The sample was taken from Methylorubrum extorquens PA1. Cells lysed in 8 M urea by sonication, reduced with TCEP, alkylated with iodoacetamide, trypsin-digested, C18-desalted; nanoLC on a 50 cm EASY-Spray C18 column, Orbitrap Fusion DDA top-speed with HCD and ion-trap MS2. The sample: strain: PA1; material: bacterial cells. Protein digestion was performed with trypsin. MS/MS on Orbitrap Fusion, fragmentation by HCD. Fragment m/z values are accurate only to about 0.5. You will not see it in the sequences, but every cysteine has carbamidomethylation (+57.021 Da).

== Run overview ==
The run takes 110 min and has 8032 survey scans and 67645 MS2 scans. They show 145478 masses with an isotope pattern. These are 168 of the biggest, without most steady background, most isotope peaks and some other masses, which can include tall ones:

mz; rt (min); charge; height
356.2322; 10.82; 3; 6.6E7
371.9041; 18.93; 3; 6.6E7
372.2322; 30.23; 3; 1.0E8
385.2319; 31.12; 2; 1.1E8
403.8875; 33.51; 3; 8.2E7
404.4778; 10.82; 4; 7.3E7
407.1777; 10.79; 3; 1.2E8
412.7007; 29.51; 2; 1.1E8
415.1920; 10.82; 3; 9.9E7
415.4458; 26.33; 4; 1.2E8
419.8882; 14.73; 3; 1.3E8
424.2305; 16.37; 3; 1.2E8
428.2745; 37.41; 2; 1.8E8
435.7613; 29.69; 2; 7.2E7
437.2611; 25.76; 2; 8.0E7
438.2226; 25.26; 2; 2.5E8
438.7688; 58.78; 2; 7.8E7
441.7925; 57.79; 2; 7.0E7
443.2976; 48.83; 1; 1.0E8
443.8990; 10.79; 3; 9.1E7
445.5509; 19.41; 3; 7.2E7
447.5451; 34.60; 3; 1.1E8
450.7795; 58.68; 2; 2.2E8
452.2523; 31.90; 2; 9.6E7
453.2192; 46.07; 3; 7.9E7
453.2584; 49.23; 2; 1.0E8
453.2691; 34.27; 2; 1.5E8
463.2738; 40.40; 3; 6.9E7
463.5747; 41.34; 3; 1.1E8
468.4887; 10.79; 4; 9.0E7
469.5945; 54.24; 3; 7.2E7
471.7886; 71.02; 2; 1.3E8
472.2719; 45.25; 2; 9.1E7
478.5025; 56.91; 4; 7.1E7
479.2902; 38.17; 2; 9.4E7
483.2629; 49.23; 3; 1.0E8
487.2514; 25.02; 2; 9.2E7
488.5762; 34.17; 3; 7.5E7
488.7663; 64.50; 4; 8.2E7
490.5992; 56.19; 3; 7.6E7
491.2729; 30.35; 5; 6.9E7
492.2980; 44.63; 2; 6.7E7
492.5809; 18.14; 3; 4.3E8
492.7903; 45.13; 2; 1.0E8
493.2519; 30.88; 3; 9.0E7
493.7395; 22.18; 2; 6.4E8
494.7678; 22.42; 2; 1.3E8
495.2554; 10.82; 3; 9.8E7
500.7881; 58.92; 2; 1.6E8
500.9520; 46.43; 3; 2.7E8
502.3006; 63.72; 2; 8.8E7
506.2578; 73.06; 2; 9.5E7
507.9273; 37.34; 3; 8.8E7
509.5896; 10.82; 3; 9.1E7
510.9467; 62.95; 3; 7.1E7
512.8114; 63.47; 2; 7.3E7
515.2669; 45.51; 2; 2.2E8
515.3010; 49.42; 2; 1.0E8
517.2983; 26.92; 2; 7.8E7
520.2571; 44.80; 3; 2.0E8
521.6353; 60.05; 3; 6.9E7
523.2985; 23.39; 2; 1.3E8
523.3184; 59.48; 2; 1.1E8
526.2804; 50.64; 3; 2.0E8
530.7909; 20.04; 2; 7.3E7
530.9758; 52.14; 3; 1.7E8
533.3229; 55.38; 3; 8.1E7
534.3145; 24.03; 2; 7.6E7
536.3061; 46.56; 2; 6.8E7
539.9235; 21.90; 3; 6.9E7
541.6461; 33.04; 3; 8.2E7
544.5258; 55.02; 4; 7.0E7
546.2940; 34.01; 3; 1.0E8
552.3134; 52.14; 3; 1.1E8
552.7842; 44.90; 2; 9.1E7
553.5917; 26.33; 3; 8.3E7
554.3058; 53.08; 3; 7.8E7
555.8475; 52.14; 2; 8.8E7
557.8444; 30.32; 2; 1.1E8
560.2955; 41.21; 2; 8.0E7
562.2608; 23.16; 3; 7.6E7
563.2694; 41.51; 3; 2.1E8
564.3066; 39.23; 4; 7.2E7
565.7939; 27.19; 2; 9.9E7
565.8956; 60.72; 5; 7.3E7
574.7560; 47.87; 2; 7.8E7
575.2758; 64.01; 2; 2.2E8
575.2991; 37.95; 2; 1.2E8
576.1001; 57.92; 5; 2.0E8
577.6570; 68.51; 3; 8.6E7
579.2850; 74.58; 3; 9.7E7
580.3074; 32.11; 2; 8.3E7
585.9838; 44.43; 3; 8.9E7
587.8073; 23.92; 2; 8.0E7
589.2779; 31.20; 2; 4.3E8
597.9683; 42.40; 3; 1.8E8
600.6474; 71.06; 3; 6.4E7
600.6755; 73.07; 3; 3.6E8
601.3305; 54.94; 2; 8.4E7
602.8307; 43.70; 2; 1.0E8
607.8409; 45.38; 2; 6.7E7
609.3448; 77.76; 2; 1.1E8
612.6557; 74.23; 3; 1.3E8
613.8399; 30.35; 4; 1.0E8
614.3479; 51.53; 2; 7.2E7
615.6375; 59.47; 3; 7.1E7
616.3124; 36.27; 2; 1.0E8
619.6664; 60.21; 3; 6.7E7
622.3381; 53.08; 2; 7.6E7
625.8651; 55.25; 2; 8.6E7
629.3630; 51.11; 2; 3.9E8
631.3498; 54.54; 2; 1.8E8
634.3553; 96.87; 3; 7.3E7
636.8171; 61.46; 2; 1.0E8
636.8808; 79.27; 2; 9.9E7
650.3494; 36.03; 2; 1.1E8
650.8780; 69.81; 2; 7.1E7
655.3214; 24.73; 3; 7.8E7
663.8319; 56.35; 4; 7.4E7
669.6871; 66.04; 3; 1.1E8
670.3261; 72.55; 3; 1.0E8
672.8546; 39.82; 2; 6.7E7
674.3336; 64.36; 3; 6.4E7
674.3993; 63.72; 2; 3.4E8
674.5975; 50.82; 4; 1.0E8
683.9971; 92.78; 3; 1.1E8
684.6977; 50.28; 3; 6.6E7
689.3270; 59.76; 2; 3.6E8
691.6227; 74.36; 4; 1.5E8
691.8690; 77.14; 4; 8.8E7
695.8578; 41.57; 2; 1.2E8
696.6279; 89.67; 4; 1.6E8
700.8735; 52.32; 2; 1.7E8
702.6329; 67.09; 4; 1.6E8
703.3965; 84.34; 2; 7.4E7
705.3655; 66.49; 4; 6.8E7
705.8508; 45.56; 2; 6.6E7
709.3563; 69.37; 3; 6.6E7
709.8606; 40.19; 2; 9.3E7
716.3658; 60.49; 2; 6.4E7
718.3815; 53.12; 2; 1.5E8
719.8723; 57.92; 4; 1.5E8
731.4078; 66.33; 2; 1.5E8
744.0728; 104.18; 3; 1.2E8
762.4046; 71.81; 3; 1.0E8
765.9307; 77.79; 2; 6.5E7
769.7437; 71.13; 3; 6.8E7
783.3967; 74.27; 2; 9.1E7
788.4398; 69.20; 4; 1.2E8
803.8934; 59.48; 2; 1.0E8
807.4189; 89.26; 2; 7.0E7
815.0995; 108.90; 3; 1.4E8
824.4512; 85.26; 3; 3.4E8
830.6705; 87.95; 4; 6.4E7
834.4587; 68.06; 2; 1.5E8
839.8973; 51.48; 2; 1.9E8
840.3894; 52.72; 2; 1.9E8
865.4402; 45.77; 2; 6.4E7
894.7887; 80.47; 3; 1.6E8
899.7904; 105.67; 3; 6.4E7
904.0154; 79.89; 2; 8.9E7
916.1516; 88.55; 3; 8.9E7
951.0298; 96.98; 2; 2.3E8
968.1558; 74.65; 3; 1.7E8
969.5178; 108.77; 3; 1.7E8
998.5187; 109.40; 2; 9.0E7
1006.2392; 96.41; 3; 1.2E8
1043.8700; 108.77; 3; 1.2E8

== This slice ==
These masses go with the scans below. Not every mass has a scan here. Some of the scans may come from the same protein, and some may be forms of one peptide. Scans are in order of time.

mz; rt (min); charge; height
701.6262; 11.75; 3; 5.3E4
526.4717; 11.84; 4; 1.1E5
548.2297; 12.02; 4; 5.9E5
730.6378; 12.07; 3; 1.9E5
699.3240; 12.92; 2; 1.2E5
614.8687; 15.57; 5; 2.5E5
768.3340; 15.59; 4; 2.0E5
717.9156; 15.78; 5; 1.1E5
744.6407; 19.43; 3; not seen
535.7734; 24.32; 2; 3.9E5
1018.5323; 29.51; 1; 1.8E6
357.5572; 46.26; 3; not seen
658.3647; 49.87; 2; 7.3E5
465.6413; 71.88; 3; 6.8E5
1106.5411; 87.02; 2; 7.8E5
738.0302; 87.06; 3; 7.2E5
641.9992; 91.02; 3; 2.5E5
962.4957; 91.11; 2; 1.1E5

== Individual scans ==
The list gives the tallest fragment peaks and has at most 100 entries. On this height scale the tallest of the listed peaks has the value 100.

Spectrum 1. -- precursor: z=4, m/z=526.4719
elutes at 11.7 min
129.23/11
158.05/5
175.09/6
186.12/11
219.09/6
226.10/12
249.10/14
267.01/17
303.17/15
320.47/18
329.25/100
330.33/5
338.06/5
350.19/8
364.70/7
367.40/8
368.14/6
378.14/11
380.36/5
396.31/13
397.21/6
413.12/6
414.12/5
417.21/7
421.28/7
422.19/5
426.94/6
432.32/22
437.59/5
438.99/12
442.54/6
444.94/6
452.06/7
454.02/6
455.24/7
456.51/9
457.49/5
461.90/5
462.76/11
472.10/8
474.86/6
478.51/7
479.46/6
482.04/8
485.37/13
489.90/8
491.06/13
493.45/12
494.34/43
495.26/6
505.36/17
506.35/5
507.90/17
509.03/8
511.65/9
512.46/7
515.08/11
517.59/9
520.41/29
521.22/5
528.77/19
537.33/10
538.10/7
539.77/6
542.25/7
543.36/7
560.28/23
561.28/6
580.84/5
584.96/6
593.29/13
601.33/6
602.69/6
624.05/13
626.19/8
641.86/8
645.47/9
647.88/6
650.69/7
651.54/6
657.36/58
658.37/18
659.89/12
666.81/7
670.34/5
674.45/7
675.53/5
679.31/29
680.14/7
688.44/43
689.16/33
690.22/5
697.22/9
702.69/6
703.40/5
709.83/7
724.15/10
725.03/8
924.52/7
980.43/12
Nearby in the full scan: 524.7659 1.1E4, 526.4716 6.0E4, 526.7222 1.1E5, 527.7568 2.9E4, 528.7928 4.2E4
What it could be:
1. EHEPEHEADEDGAPQEQR: 99%
Source protein: GTPase Era (era, A0A1S1P726, Methylorubrum extorquens)
Peak assignments: [(175.09, "y1"), (249.10, "b2-H2O"), (267.01, "b2"), (303.17, "y2"), (329.25, "y5^2+"), (368.14, "a3"), (378.14, "b3-H2O"), (396.31, "b3"), (432.32, "y3"), (528.77, "b9-H2O^2+"), (542.25, "y4-H2O"), (560.28, "y4"), (561.28, "y4 13C"), (593.29, "b10-H2O^2+"), (657.36, "y5"), (658.37, "y5 13C"), (659.89, "b11^2+"), (679.31, "b12-H2O^2+"), (688.44, "b12^2+"), (724.15, "b13^2+")]

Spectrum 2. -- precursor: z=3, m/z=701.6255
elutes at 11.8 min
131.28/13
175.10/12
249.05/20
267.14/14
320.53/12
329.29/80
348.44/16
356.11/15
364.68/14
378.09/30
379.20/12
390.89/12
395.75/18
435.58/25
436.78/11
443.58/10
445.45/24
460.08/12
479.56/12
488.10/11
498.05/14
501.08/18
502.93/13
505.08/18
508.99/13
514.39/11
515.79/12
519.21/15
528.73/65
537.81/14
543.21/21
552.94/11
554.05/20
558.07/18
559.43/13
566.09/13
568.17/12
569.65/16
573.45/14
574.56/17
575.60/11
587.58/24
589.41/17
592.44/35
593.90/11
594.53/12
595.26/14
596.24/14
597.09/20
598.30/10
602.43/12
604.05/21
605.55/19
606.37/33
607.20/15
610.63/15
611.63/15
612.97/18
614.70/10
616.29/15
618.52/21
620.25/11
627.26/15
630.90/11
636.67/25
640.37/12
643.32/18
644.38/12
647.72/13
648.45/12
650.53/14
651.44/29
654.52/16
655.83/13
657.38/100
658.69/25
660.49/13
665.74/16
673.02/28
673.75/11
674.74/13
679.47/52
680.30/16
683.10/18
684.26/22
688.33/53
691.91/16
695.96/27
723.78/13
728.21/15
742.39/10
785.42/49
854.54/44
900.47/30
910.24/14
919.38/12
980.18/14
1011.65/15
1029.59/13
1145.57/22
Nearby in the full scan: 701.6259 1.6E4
The same neutral mass as scan 1, at another charge and at about the same time. Recurring here: that scan's b2, b12^2+, b13^2+, y1, y5 and y5^2+.
What it could be:
1. EHEPEHEADEDGAPQEQR: 99%
Source protein: GTPase Era (era, A0A1S1P726, Methylorubrum extorquens)
Peak assignments: [(175.10, "y1"), (267.14, "b2"), (329.29, "y5^2+"), (528.73, "b9-H2O^2+"), (537.81, "b9^2+ or y14^3+"), (602.43, "b10^2+"), (657.38, "y5"), (673.02, "y12^2+"), (679.47, "b12-H2O^2+"), (688.33, "b12^2+"), (695.96, "precursor-H2O^3+"), (723.78, "b13^2+"), (728.21, "y6"), (785.42, "y7"), (854.54, "y15^2+"), (900.47, "y8"), (1029.59, "y9")]

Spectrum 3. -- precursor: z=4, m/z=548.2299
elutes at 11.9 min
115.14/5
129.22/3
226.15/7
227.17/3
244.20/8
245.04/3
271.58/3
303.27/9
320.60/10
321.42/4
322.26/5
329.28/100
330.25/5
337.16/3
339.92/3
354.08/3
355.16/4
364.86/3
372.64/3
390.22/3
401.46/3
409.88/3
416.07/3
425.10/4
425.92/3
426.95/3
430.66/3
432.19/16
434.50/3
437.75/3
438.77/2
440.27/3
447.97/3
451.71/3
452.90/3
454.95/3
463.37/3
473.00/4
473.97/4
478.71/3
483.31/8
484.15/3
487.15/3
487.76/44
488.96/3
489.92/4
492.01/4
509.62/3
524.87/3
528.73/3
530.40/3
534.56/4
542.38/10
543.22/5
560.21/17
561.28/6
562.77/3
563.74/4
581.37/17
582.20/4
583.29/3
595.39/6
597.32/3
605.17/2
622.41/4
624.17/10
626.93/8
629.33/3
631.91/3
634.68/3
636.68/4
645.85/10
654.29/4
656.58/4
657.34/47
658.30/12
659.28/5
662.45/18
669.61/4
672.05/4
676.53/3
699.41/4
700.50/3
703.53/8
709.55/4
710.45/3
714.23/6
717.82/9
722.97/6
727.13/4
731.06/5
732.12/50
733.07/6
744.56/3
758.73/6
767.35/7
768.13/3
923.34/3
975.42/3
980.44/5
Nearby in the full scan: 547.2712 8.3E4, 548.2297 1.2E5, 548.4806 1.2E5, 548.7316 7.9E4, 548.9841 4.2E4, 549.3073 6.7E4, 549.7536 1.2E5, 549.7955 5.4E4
Relative to scan 1, this peptide measures about 87.03 Da heavier. The peaks in common include that scan's y2, y3, y4, y5 and y5^2+. Moved by the same mass, divided by the ion's charge: that scan's b2 to 354.08 (b3 here), b3 to 483.31 (b4 here), b11^2+ to 703.53 (b12^2+ here), b12^2+ to 732.12 (b13^2+ here).
What it could be:
1. SEHEPEHEADEDGAPQEQR: 99%
Source protein: GTPase Era (era, A0A1S1P726, Methylorubrum extorquens)
Peak assignments: [(303.27, "y2"), (329.28, "y5^2+"), (354.08, "b3"), (432.19, "y3"), (483.31, "b4"), (484.15, "b4 13C"), (542.38, "y4-H2O"), (560.21, "y4"), (561.28, "y4 13C"), (581.37, "b10^2+"), (645.85, "b11^2+"), (657.34, "y5"), (658.30, "y5 13C"), (703.53, "b12^2+"), (732.12, "b13^2+"), (975.42, "b8")]

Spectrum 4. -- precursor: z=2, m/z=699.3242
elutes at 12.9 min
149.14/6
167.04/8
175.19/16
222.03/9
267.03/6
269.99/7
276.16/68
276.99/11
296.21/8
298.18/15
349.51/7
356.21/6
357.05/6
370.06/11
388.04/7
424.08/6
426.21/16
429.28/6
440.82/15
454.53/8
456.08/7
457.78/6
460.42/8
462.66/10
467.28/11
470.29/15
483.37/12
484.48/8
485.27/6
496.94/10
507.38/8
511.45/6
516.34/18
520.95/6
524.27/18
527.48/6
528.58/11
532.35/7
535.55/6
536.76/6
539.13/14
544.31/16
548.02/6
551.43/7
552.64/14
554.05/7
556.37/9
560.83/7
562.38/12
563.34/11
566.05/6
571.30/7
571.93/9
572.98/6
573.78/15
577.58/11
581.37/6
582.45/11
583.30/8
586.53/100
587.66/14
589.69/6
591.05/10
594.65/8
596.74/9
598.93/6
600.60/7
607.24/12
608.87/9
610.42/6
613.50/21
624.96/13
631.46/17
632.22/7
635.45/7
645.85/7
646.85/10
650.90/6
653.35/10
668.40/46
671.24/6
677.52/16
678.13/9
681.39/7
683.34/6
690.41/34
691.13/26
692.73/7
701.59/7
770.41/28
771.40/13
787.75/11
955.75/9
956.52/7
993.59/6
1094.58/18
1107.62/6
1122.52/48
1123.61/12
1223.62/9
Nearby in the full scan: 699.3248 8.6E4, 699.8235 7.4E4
What it could be:
1. [Gln->pyro-Glu]-QDAQGQPREETR: 99%
Source protein: GTPase Era (era, A0A1S1P726, Methylorubrum extorquens)
Peak assignments: [(175.19, "y1"), (276.16, "y2"), (298.18, "b3"), (426.21, "b4"), (483.37, "b5"), (516.34, "y4-H2O"), (586.53, "y10^2+"), (770.41, "y6-NH3"), (771.40, "y6-NH3 13C"), (993.59, "b9"), (1094.58, "a10"), (1122.52, "b10"), (1123.61, "b10 13C"), (1223.62, "b11")]

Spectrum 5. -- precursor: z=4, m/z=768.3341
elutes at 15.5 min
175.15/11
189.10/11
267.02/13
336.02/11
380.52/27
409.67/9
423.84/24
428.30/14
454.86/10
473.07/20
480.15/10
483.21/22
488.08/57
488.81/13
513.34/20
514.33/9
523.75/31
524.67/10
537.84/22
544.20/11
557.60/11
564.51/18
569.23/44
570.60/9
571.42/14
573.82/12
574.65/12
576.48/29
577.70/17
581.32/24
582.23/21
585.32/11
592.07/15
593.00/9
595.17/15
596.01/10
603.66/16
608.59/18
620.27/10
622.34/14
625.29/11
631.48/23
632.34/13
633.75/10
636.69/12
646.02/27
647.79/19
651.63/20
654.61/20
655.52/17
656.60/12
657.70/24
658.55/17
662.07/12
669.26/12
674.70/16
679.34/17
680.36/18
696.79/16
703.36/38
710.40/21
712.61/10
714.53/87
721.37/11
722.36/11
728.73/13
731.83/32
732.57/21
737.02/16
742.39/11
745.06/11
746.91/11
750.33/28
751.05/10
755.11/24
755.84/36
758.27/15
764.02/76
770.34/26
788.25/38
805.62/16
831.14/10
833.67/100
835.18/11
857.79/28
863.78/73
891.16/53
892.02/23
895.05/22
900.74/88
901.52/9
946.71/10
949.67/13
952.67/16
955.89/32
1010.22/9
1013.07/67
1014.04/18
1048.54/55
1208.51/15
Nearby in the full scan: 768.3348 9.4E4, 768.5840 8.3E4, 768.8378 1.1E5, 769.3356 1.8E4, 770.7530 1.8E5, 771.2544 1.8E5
Relative to scan 3, the neutral mass is about 880.42 Da heavier. Recurring here: scan 3's b4, b11^2+, b12^2+ and b13^2+.
What it could be:
1. SEHEPEHEADEDGAPQEQRQDAQGQPR: 99%
Source protein: GTPase Era (era, A0A1S1P726, Methylorubrum extorquens)
Peak assignments: [(175.15, "y1"), (189.10, "a2"), (423.84, "b7^2+"), (483.21, "b4"), (488.08, "b8^2+ or b13^3+"), (523.75, "b9^2+"), (585.32, "y5"), (646.02, "b11^2+"), (703.36, "b12^2+"), (731.83, "b13^2+"), (764.02, "precursor-H2O^4+"), (788.25, "y21^3+"), (833.67, "y15^2+"), (863.78, "y23^3+"), (891.16, "y16^2+"), (955.89, "y17^2+"), (1013.07, "y18^2+"), (1048.54, "y19^2+")]

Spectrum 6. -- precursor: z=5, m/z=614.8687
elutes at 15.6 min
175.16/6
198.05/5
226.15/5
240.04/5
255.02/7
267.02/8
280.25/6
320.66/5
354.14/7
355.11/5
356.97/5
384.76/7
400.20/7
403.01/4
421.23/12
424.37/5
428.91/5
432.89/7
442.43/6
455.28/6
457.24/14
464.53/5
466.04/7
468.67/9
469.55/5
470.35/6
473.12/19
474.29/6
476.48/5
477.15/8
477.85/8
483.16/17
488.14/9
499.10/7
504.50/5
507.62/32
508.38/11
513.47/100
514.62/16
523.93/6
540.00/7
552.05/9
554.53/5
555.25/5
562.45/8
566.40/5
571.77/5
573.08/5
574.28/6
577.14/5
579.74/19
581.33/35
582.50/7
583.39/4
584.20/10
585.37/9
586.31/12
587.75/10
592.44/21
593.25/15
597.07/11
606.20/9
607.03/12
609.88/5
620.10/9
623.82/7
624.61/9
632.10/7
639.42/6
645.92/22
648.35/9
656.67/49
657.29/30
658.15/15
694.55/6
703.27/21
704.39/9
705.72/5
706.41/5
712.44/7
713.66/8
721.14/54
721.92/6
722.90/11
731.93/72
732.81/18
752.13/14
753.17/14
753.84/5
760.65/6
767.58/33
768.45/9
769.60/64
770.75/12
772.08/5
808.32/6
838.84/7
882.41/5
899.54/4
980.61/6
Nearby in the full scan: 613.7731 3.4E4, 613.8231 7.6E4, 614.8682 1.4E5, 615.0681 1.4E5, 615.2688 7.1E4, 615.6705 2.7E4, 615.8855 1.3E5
The same neutral mass as scan 5, at another charge and at about the same time. Recurring here: scan 5's b4, b11^2+, b12^2+, b13^2+ and y1.
What it could be:
1. SEHEPEHEADEDGAPQEQRQDAQGQPR: 99%
Source protein: GTPase Era (era, A0A1S1P726, Methylorubrum extorquens)
Peak assignments: [(175.16, "y1"), (354.14, "b3"), (400.20, "y3"), (457.24, "y4"), (483.16, "b4"), (488.14, "b8^2+ or b13^3+"), (513.47, "y13^3+"), (581.33, "b10^2+"), (592.44, "y10^2+"), (645.92, "b11^2+"), (657.29, "y11^2+"), (703.27, "b12^2+"), (721.14, "y12^2+"), (722.90, "b13-H2O^2+"), (731.93, "b13^2+"), (767.58, "b14^2+ or b20^3+"), (769.60, "y13^2+"), (899.54, "y8")]

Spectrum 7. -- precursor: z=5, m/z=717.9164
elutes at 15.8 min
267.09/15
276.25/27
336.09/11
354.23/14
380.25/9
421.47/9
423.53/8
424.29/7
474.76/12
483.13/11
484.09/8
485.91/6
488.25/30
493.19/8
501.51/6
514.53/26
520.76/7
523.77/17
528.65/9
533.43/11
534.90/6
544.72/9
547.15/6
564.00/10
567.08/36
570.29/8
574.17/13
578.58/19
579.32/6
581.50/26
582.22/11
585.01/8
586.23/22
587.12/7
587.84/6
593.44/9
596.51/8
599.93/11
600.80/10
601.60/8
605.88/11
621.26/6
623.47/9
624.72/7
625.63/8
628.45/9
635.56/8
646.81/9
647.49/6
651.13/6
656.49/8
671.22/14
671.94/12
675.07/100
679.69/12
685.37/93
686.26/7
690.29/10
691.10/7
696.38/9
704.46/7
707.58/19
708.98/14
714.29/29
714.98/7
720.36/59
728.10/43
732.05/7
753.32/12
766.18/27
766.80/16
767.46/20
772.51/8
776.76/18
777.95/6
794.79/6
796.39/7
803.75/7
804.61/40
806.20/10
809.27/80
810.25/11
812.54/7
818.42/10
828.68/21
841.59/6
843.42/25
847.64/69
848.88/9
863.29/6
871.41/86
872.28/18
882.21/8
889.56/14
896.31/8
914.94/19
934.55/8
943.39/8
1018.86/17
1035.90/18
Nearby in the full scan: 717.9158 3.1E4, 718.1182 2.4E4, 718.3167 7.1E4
Against scan 5, this peptide measures about 515.24 Da heavier. Shared peaks include that scan's b4 and b9^2+. Moved by the same mass: scan 5's y1 to 690.29 (y5 here).
What it could be:
1. SEHEPEHEADEDGAPQEQRQDAQGQPREETR: 99%
Source protein: GTPase Era (era, A0A1S1P726, Methylorubrum extorquens)
Peak assignments: [(276.25, "y2"), (336.09, "b3-H2O"), (354.23, "b3"), (483.13, "b4"), (488.25, "b8^2+"), (523.77, "b9^2+"), (685.37, "y17^3+"), (690.29, "y5"), (728.10, "y19^3+"), (767.46, "b14^2+ or b20^3+"), (809.27, "y21^3+"), (847.64, "y22^3+")]

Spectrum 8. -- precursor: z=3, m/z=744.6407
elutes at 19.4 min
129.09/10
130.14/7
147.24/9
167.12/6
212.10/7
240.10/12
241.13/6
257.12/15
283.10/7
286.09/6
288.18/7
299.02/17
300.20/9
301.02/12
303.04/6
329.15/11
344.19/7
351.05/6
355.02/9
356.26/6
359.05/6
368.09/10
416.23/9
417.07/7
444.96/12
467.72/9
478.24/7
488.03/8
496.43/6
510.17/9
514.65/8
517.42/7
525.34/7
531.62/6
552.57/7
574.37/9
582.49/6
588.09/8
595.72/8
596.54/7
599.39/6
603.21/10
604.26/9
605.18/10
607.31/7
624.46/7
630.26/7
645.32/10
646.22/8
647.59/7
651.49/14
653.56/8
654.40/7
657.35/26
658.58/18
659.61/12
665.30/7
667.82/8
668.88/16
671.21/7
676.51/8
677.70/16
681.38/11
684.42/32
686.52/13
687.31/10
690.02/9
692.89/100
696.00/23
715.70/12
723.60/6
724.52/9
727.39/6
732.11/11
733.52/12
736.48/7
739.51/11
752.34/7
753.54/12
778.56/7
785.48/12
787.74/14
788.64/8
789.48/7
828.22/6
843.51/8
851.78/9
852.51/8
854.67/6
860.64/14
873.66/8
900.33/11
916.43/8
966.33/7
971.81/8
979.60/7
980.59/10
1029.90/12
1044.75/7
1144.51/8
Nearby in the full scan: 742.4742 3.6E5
Against scan 3, the neutral mass is about 42.01 Da heavier. The peaks in common include that scan's y5. Moved by the same mass, divided by the ion's charge: scan 3's b4 to 525.34, b12^2+ to 724.52.
What it could be:
1. [Acetyl]-SEHEPEHEADEDGAPQEQR: 99%
Source protein: GTPase Era (era, A0A1S1P726, Methylorubrum extorquens)
Peak assignments: [(444.96, "b7^2+ or b11^3+"), (525.34, "b4"), (657.35, "y5"), (724.52, "b12^2+"), (785.48, "y7"), (854.67, "y15^2+"), (900.33, "y8"), (1144.51, "y10")]

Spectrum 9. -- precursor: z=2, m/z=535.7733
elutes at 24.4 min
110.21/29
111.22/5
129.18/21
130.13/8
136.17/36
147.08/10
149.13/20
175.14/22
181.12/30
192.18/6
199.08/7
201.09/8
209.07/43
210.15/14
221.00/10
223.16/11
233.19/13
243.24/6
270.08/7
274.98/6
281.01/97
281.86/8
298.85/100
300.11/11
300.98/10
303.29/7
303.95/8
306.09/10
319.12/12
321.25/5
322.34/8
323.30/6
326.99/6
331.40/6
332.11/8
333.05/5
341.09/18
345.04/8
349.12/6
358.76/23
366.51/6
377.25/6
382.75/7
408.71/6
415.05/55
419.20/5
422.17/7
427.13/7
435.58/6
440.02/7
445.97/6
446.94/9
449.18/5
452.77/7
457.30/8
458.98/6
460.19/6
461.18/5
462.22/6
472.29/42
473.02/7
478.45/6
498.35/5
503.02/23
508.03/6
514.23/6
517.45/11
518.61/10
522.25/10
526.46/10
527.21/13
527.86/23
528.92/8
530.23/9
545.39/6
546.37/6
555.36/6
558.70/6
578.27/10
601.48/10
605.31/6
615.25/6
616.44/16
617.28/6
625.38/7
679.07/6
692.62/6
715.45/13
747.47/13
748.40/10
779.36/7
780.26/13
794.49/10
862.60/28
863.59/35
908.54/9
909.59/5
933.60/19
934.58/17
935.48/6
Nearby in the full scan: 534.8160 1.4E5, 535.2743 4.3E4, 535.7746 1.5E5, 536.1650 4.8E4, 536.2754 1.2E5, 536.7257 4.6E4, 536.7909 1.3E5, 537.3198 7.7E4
What it could be: no reliable match

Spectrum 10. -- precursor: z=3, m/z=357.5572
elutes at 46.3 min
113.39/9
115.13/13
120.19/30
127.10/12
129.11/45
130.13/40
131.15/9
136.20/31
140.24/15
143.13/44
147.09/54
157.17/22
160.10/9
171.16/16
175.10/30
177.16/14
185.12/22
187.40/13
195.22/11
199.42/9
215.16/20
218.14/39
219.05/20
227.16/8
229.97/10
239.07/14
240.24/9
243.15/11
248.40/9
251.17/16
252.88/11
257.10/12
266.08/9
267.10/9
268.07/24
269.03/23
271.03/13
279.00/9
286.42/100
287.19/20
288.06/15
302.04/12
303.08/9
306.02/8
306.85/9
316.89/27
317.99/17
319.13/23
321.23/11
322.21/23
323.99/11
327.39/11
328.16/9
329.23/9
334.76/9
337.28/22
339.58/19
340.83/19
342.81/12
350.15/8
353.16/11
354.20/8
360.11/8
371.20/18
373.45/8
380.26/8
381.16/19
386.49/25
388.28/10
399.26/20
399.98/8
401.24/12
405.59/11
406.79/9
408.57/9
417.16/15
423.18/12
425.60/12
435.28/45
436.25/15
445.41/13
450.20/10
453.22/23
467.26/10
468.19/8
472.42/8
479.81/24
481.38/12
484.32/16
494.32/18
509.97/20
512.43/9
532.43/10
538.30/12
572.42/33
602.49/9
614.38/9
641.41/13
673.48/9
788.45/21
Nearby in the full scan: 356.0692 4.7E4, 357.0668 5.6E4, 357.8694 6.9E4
What it could be:
1. ERLLELVAK: 99%
Source protein: GTPase Era (era, A0A1S1P726, Methylorubrum extorquens)
Peak assignments: [(129.11, "y1-H2O"), (147.09, "y1"), (218.14, "y2"), (321.23, "b5^2+"), (371.20, "a3"), (399.26, "b3"), (641.41, "b5")]

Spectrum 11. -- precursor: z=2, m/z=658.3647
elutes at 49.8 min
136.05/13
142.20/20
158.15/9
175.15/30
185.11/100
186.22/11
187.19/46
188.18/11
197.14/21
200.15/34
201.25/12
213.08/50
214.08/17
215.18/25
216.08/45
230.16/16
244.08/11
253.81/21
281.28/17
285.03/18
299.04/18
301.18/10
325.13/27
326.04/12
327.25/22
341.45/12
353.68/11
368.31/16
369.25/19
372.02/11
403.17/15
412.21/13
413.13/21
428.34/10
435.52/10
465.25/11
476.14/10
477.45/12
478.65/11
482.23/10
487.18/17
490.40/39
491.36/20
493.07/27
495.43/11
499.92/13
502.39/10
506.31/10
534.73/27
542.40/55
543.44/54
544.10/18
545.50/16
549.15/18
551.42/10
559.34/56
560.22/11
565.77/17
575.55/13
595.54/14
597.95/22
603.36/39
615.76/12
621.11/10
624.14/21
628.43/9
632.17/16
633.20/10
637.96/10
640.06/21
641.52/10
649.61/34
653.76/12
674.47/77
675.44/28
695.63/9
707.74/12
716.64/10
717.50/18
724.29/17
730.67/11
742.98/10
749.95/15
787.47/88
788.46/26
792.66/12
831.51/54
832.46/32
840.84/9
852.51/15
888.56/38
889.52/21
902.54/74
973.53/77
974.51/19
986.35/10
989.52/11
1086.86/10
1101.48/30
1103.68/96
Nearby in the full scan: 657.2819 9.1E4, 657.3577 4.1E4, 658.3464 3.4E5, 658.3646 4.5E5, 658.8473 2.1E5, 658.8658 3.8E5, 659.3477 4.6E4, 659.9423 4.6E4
What it could be:
1. LVNTTIDGVVER: 99%
Source protein: ATPase (KEC54_01145, A0AAX3WG06, Methylorubrum extorquens)
Peak assignments: [(158.15, "y1-NH3"), (175.15, "y1"), (185.11, "a2"), (213.08, "b2"), (327.25, "b3"), (403.17, "y3"), (428.34, "b4"), (495.43, "y9^2+"), (502.39, "y4"), (559.34, "y5"), (560.22, "y5 13C"), (649.61, "precursor-H2O^2+"), (674.47, "y6"), (675.44, "y6 13C"), (787.47, "y7"), (788.46, "y7 13C"), (888.56, "y8"), (889.52, "y8 13C"), (989.52, "y9"), (1103.68, "y10")]

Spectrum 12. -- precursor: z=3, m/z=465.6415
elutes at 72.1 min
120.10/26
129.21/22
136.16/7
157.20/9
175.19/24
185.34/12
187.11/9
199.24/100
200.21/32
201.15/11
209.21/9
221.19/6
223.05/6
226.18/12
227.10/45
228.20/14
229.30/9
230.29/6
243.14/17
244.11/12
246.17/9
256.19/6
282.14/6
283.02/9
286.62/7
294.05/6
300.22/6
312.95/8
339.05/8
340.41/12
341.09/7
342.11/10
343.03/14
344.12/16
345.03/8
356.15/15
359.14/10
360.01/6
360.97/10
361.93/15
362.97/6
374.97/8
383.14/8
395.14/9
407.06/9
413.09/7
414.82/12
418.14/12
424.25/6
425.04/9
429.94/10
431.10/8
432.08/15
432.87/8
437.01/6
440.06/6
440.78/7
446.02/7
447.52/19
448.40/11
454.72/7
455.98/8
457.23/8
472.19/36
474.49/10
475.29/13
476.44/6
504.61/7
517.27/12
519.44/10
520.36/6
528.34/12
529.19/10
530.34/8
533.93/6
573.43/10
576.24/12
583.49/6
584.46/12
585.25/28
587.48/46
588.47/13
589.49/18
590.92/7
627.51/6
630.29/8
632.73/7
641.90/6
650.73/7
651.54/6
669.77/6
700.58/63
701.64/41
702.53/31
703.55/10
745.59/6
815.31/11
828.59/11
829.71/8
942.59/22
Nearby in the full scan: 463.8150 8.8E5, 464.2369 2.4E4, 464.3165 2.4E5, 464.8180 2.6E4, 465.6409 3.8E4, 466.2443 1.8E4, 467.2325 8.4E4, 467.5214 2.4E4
What it could be:
1. ILILNKIDLIAR: 99%
Source protein: GTPase Era (era, A0A1S1P726, Methylorubrum extorquens)
Peak assignments: [(157.20, "y1-H2O"), (175.19, "y1"), (199.24, "a2"), (209.21, "b2-H2O"), (227.10, "b2"), (246.17, "y2"), (340.41, "b3"), (359.14, "y3"), (414.82, "y7^2+"), (472.19, "y4 or y8^2+"), (528.34, "y9^2+"), (585.25, "y10^2+"), (587.48, "y5"), (588.47, "y5 13C"), (700.58, "y6"), (828.59, "y7"), (942.59, "y8")]

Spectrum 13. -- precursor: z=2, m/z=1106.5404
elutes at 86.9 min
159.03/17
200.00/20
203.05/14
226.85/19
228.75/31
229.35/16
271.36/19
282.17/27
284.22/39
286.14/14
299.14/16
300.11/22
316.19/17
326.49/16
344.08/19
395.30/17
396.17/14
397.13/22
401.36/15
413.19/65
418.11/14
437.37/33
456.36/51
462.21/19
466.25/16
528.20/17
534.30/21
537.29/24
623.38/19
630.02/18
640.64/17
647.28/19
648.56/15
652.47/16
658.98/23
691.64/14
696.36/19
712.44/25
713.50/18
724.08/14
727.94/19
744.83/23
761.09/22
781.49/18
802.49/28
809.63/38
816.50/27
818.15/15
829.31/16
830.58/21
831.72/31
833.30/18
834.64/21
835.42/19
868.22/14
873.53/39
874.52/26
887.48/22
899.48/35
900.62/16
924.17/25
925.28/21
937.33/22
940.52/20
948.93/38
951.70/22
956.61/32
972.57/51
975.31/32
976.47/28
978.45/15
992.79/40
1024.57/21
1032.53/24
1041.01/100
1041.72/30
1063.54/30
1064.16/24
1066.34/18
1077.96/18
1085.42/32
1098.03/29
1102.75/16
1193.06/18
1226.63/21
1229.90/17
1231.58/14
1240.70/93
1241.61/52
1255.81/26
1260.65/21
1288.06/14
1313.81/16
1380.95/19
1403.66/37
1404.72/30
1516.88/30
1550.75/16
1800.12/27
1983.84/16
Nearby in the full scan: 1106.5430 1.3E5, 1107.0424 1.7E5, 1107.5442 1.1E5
What it could be:
1. MPPSPWLYPEDQISDAPLR: 99%
Source protein: GTPase Era (era, A0A1S1P726, Methylorubrum extorquens)
Peak assignments: [(159.03, "Imm-W"), (229.35, "b2"), (395.30, "b4-H2O"), (413.19, "b4"), (456.36, "y4"), (696.36, "b6"), (781.49, "a7"), (809.63, "b7"), (899.48, "y8"), (900.62, "y8 13C"), (972.57, "b8"), (992.79, "y17^2+"), (1041.01, "y18^2+"), (1240.70, "y11"), (1241.61, "y11 13C"), (1313.81, "b11"), (1403.66, "y12"), (1404.72, "y12 13C"), (1516.88, "y13"), (1800.12, "y15"), (1983.84, "y17")]

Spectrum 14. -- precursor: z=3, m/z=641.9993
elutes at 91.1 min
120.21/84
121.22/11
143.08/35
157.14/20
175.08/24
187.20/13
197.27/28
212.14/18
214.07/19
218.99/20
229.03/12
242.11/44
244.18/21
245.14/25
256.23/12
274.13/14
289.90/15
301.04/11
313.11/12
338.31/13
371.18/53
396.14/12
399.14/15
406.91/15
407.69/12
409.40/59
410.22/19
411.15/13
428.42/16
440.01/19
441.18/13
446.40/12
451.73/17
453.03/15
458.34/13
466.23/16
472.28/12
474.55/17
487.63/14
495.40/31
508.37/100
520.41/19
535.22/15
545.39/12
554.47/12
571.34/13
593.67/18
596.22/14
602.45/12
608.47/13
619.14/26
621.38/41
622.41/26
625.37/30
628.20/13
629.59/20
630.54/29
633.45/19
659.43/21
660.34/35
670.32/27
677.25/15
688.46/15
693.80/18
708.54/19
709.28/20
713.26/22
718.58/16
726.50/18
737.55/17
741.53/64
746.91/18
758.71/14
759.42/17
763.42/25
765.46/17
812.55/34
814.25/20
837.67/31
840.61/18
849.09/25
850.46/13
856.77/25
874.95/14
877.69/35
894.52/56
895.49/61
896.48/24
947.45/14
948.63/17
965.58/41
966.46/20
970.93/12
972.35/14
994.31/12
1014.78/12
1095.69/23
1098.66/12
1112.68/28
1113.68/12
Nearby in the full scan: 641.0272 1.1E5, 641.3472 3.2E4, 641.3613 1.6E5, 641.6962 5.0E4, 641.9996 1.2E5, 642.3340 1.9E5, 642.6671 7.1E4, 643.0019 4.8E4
What it could be:
1. AAVAEDLAAFAGTDLVAYR: 99%
Source protein: ATPase (KEC54_01145, A0AAX3WG06, Methylorubrum extorquens)
Peak assignments: [(120.21, "Imm-F"), (143.08, "b2"), (175.08, "y1"), (242.11, "b3"), (313.11, "b4"), (338.31, "y2"), (406.91, "b9^2+"), (409.40, "y3"), (410.22, "y3 13C"), (508.37, "y4"), (621.38, "y5"), (628.20, "y12^2+"), (670.32, "b7"), (741.53, "b8"), (758.71, "b16^2+"), (812.55, "b9"), (837.67, "y7"), (894.52, "y8"), (965.58, "y9"), (966.46, "y9 13C"), (1112.68, "y10"), (1113.68, "y10 13C")]

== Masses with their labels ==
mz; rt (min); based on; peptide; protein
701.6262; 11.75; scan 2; EHEPEHEADEDGAPQEQR; era
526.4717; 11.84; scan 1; EHEPEHEADEDGAPQEQR; era
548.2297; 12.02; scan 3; SEHEPEHEADEDGAPQEQR; era
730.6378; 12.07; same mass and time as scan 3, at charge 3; SEHEPEHEADEDGAPQEQR; era
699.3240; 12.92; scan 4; [Gln->pyro-Glu]-QDAQGQPREETR; era
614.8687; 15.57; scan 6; SEHEPEHEADEDGAPQEQRQDAQGQPR; era
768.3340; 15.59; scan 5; SEHEPEHEADEDGAPQEQRQDAQGQPR; era
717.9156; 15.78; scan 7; SEHEPEHEADEDGAPQEQRQDAQGQPREETR; era
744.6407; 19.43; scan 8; [Acetyl]-SEHEPEHEADEDGAPQEQR; era
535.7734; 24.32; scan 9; unassigned; -
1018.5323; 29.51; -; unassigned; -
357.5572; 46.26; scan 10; ERLLELVAK; era
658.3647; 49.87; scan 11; LVNTTIDGVVER; ATPase (A0AAX3WG06)
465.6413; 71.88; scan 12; ILILNKIDLIAR; era
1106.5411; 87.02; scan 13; MPPSPWLYPEDQISDAPLR; era
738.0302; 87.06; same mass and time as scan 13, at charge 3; MPPSPWLYPEDQISDAPLR; era
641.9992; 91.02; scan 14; AAVAEDLAAFAGTDLVAYR; ATPase (A0AAX3WG06)
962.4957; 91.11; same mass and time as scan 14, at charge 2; AAVAEDLAAFAGTDLVAYR; ATPase (A0AAX3WG06)

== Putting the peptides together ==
- Scans 1, 2, 3, 4, 5, 6, 7, 8, 10, 12 and 13: 8 peptides of GTPase Era (era, A0A1S1P726, Methylorubrum extorquens). These scans cover residues 2-32, 145-165 and 197-215 of its 326 residues.
- Scans 11 and 14: 2 peptides of ATPase (KEC54_01145, A0AAX3WG06, Methylorubrum extorquens). These scans cover residues 102-113 and 115-133 of its 267 residues.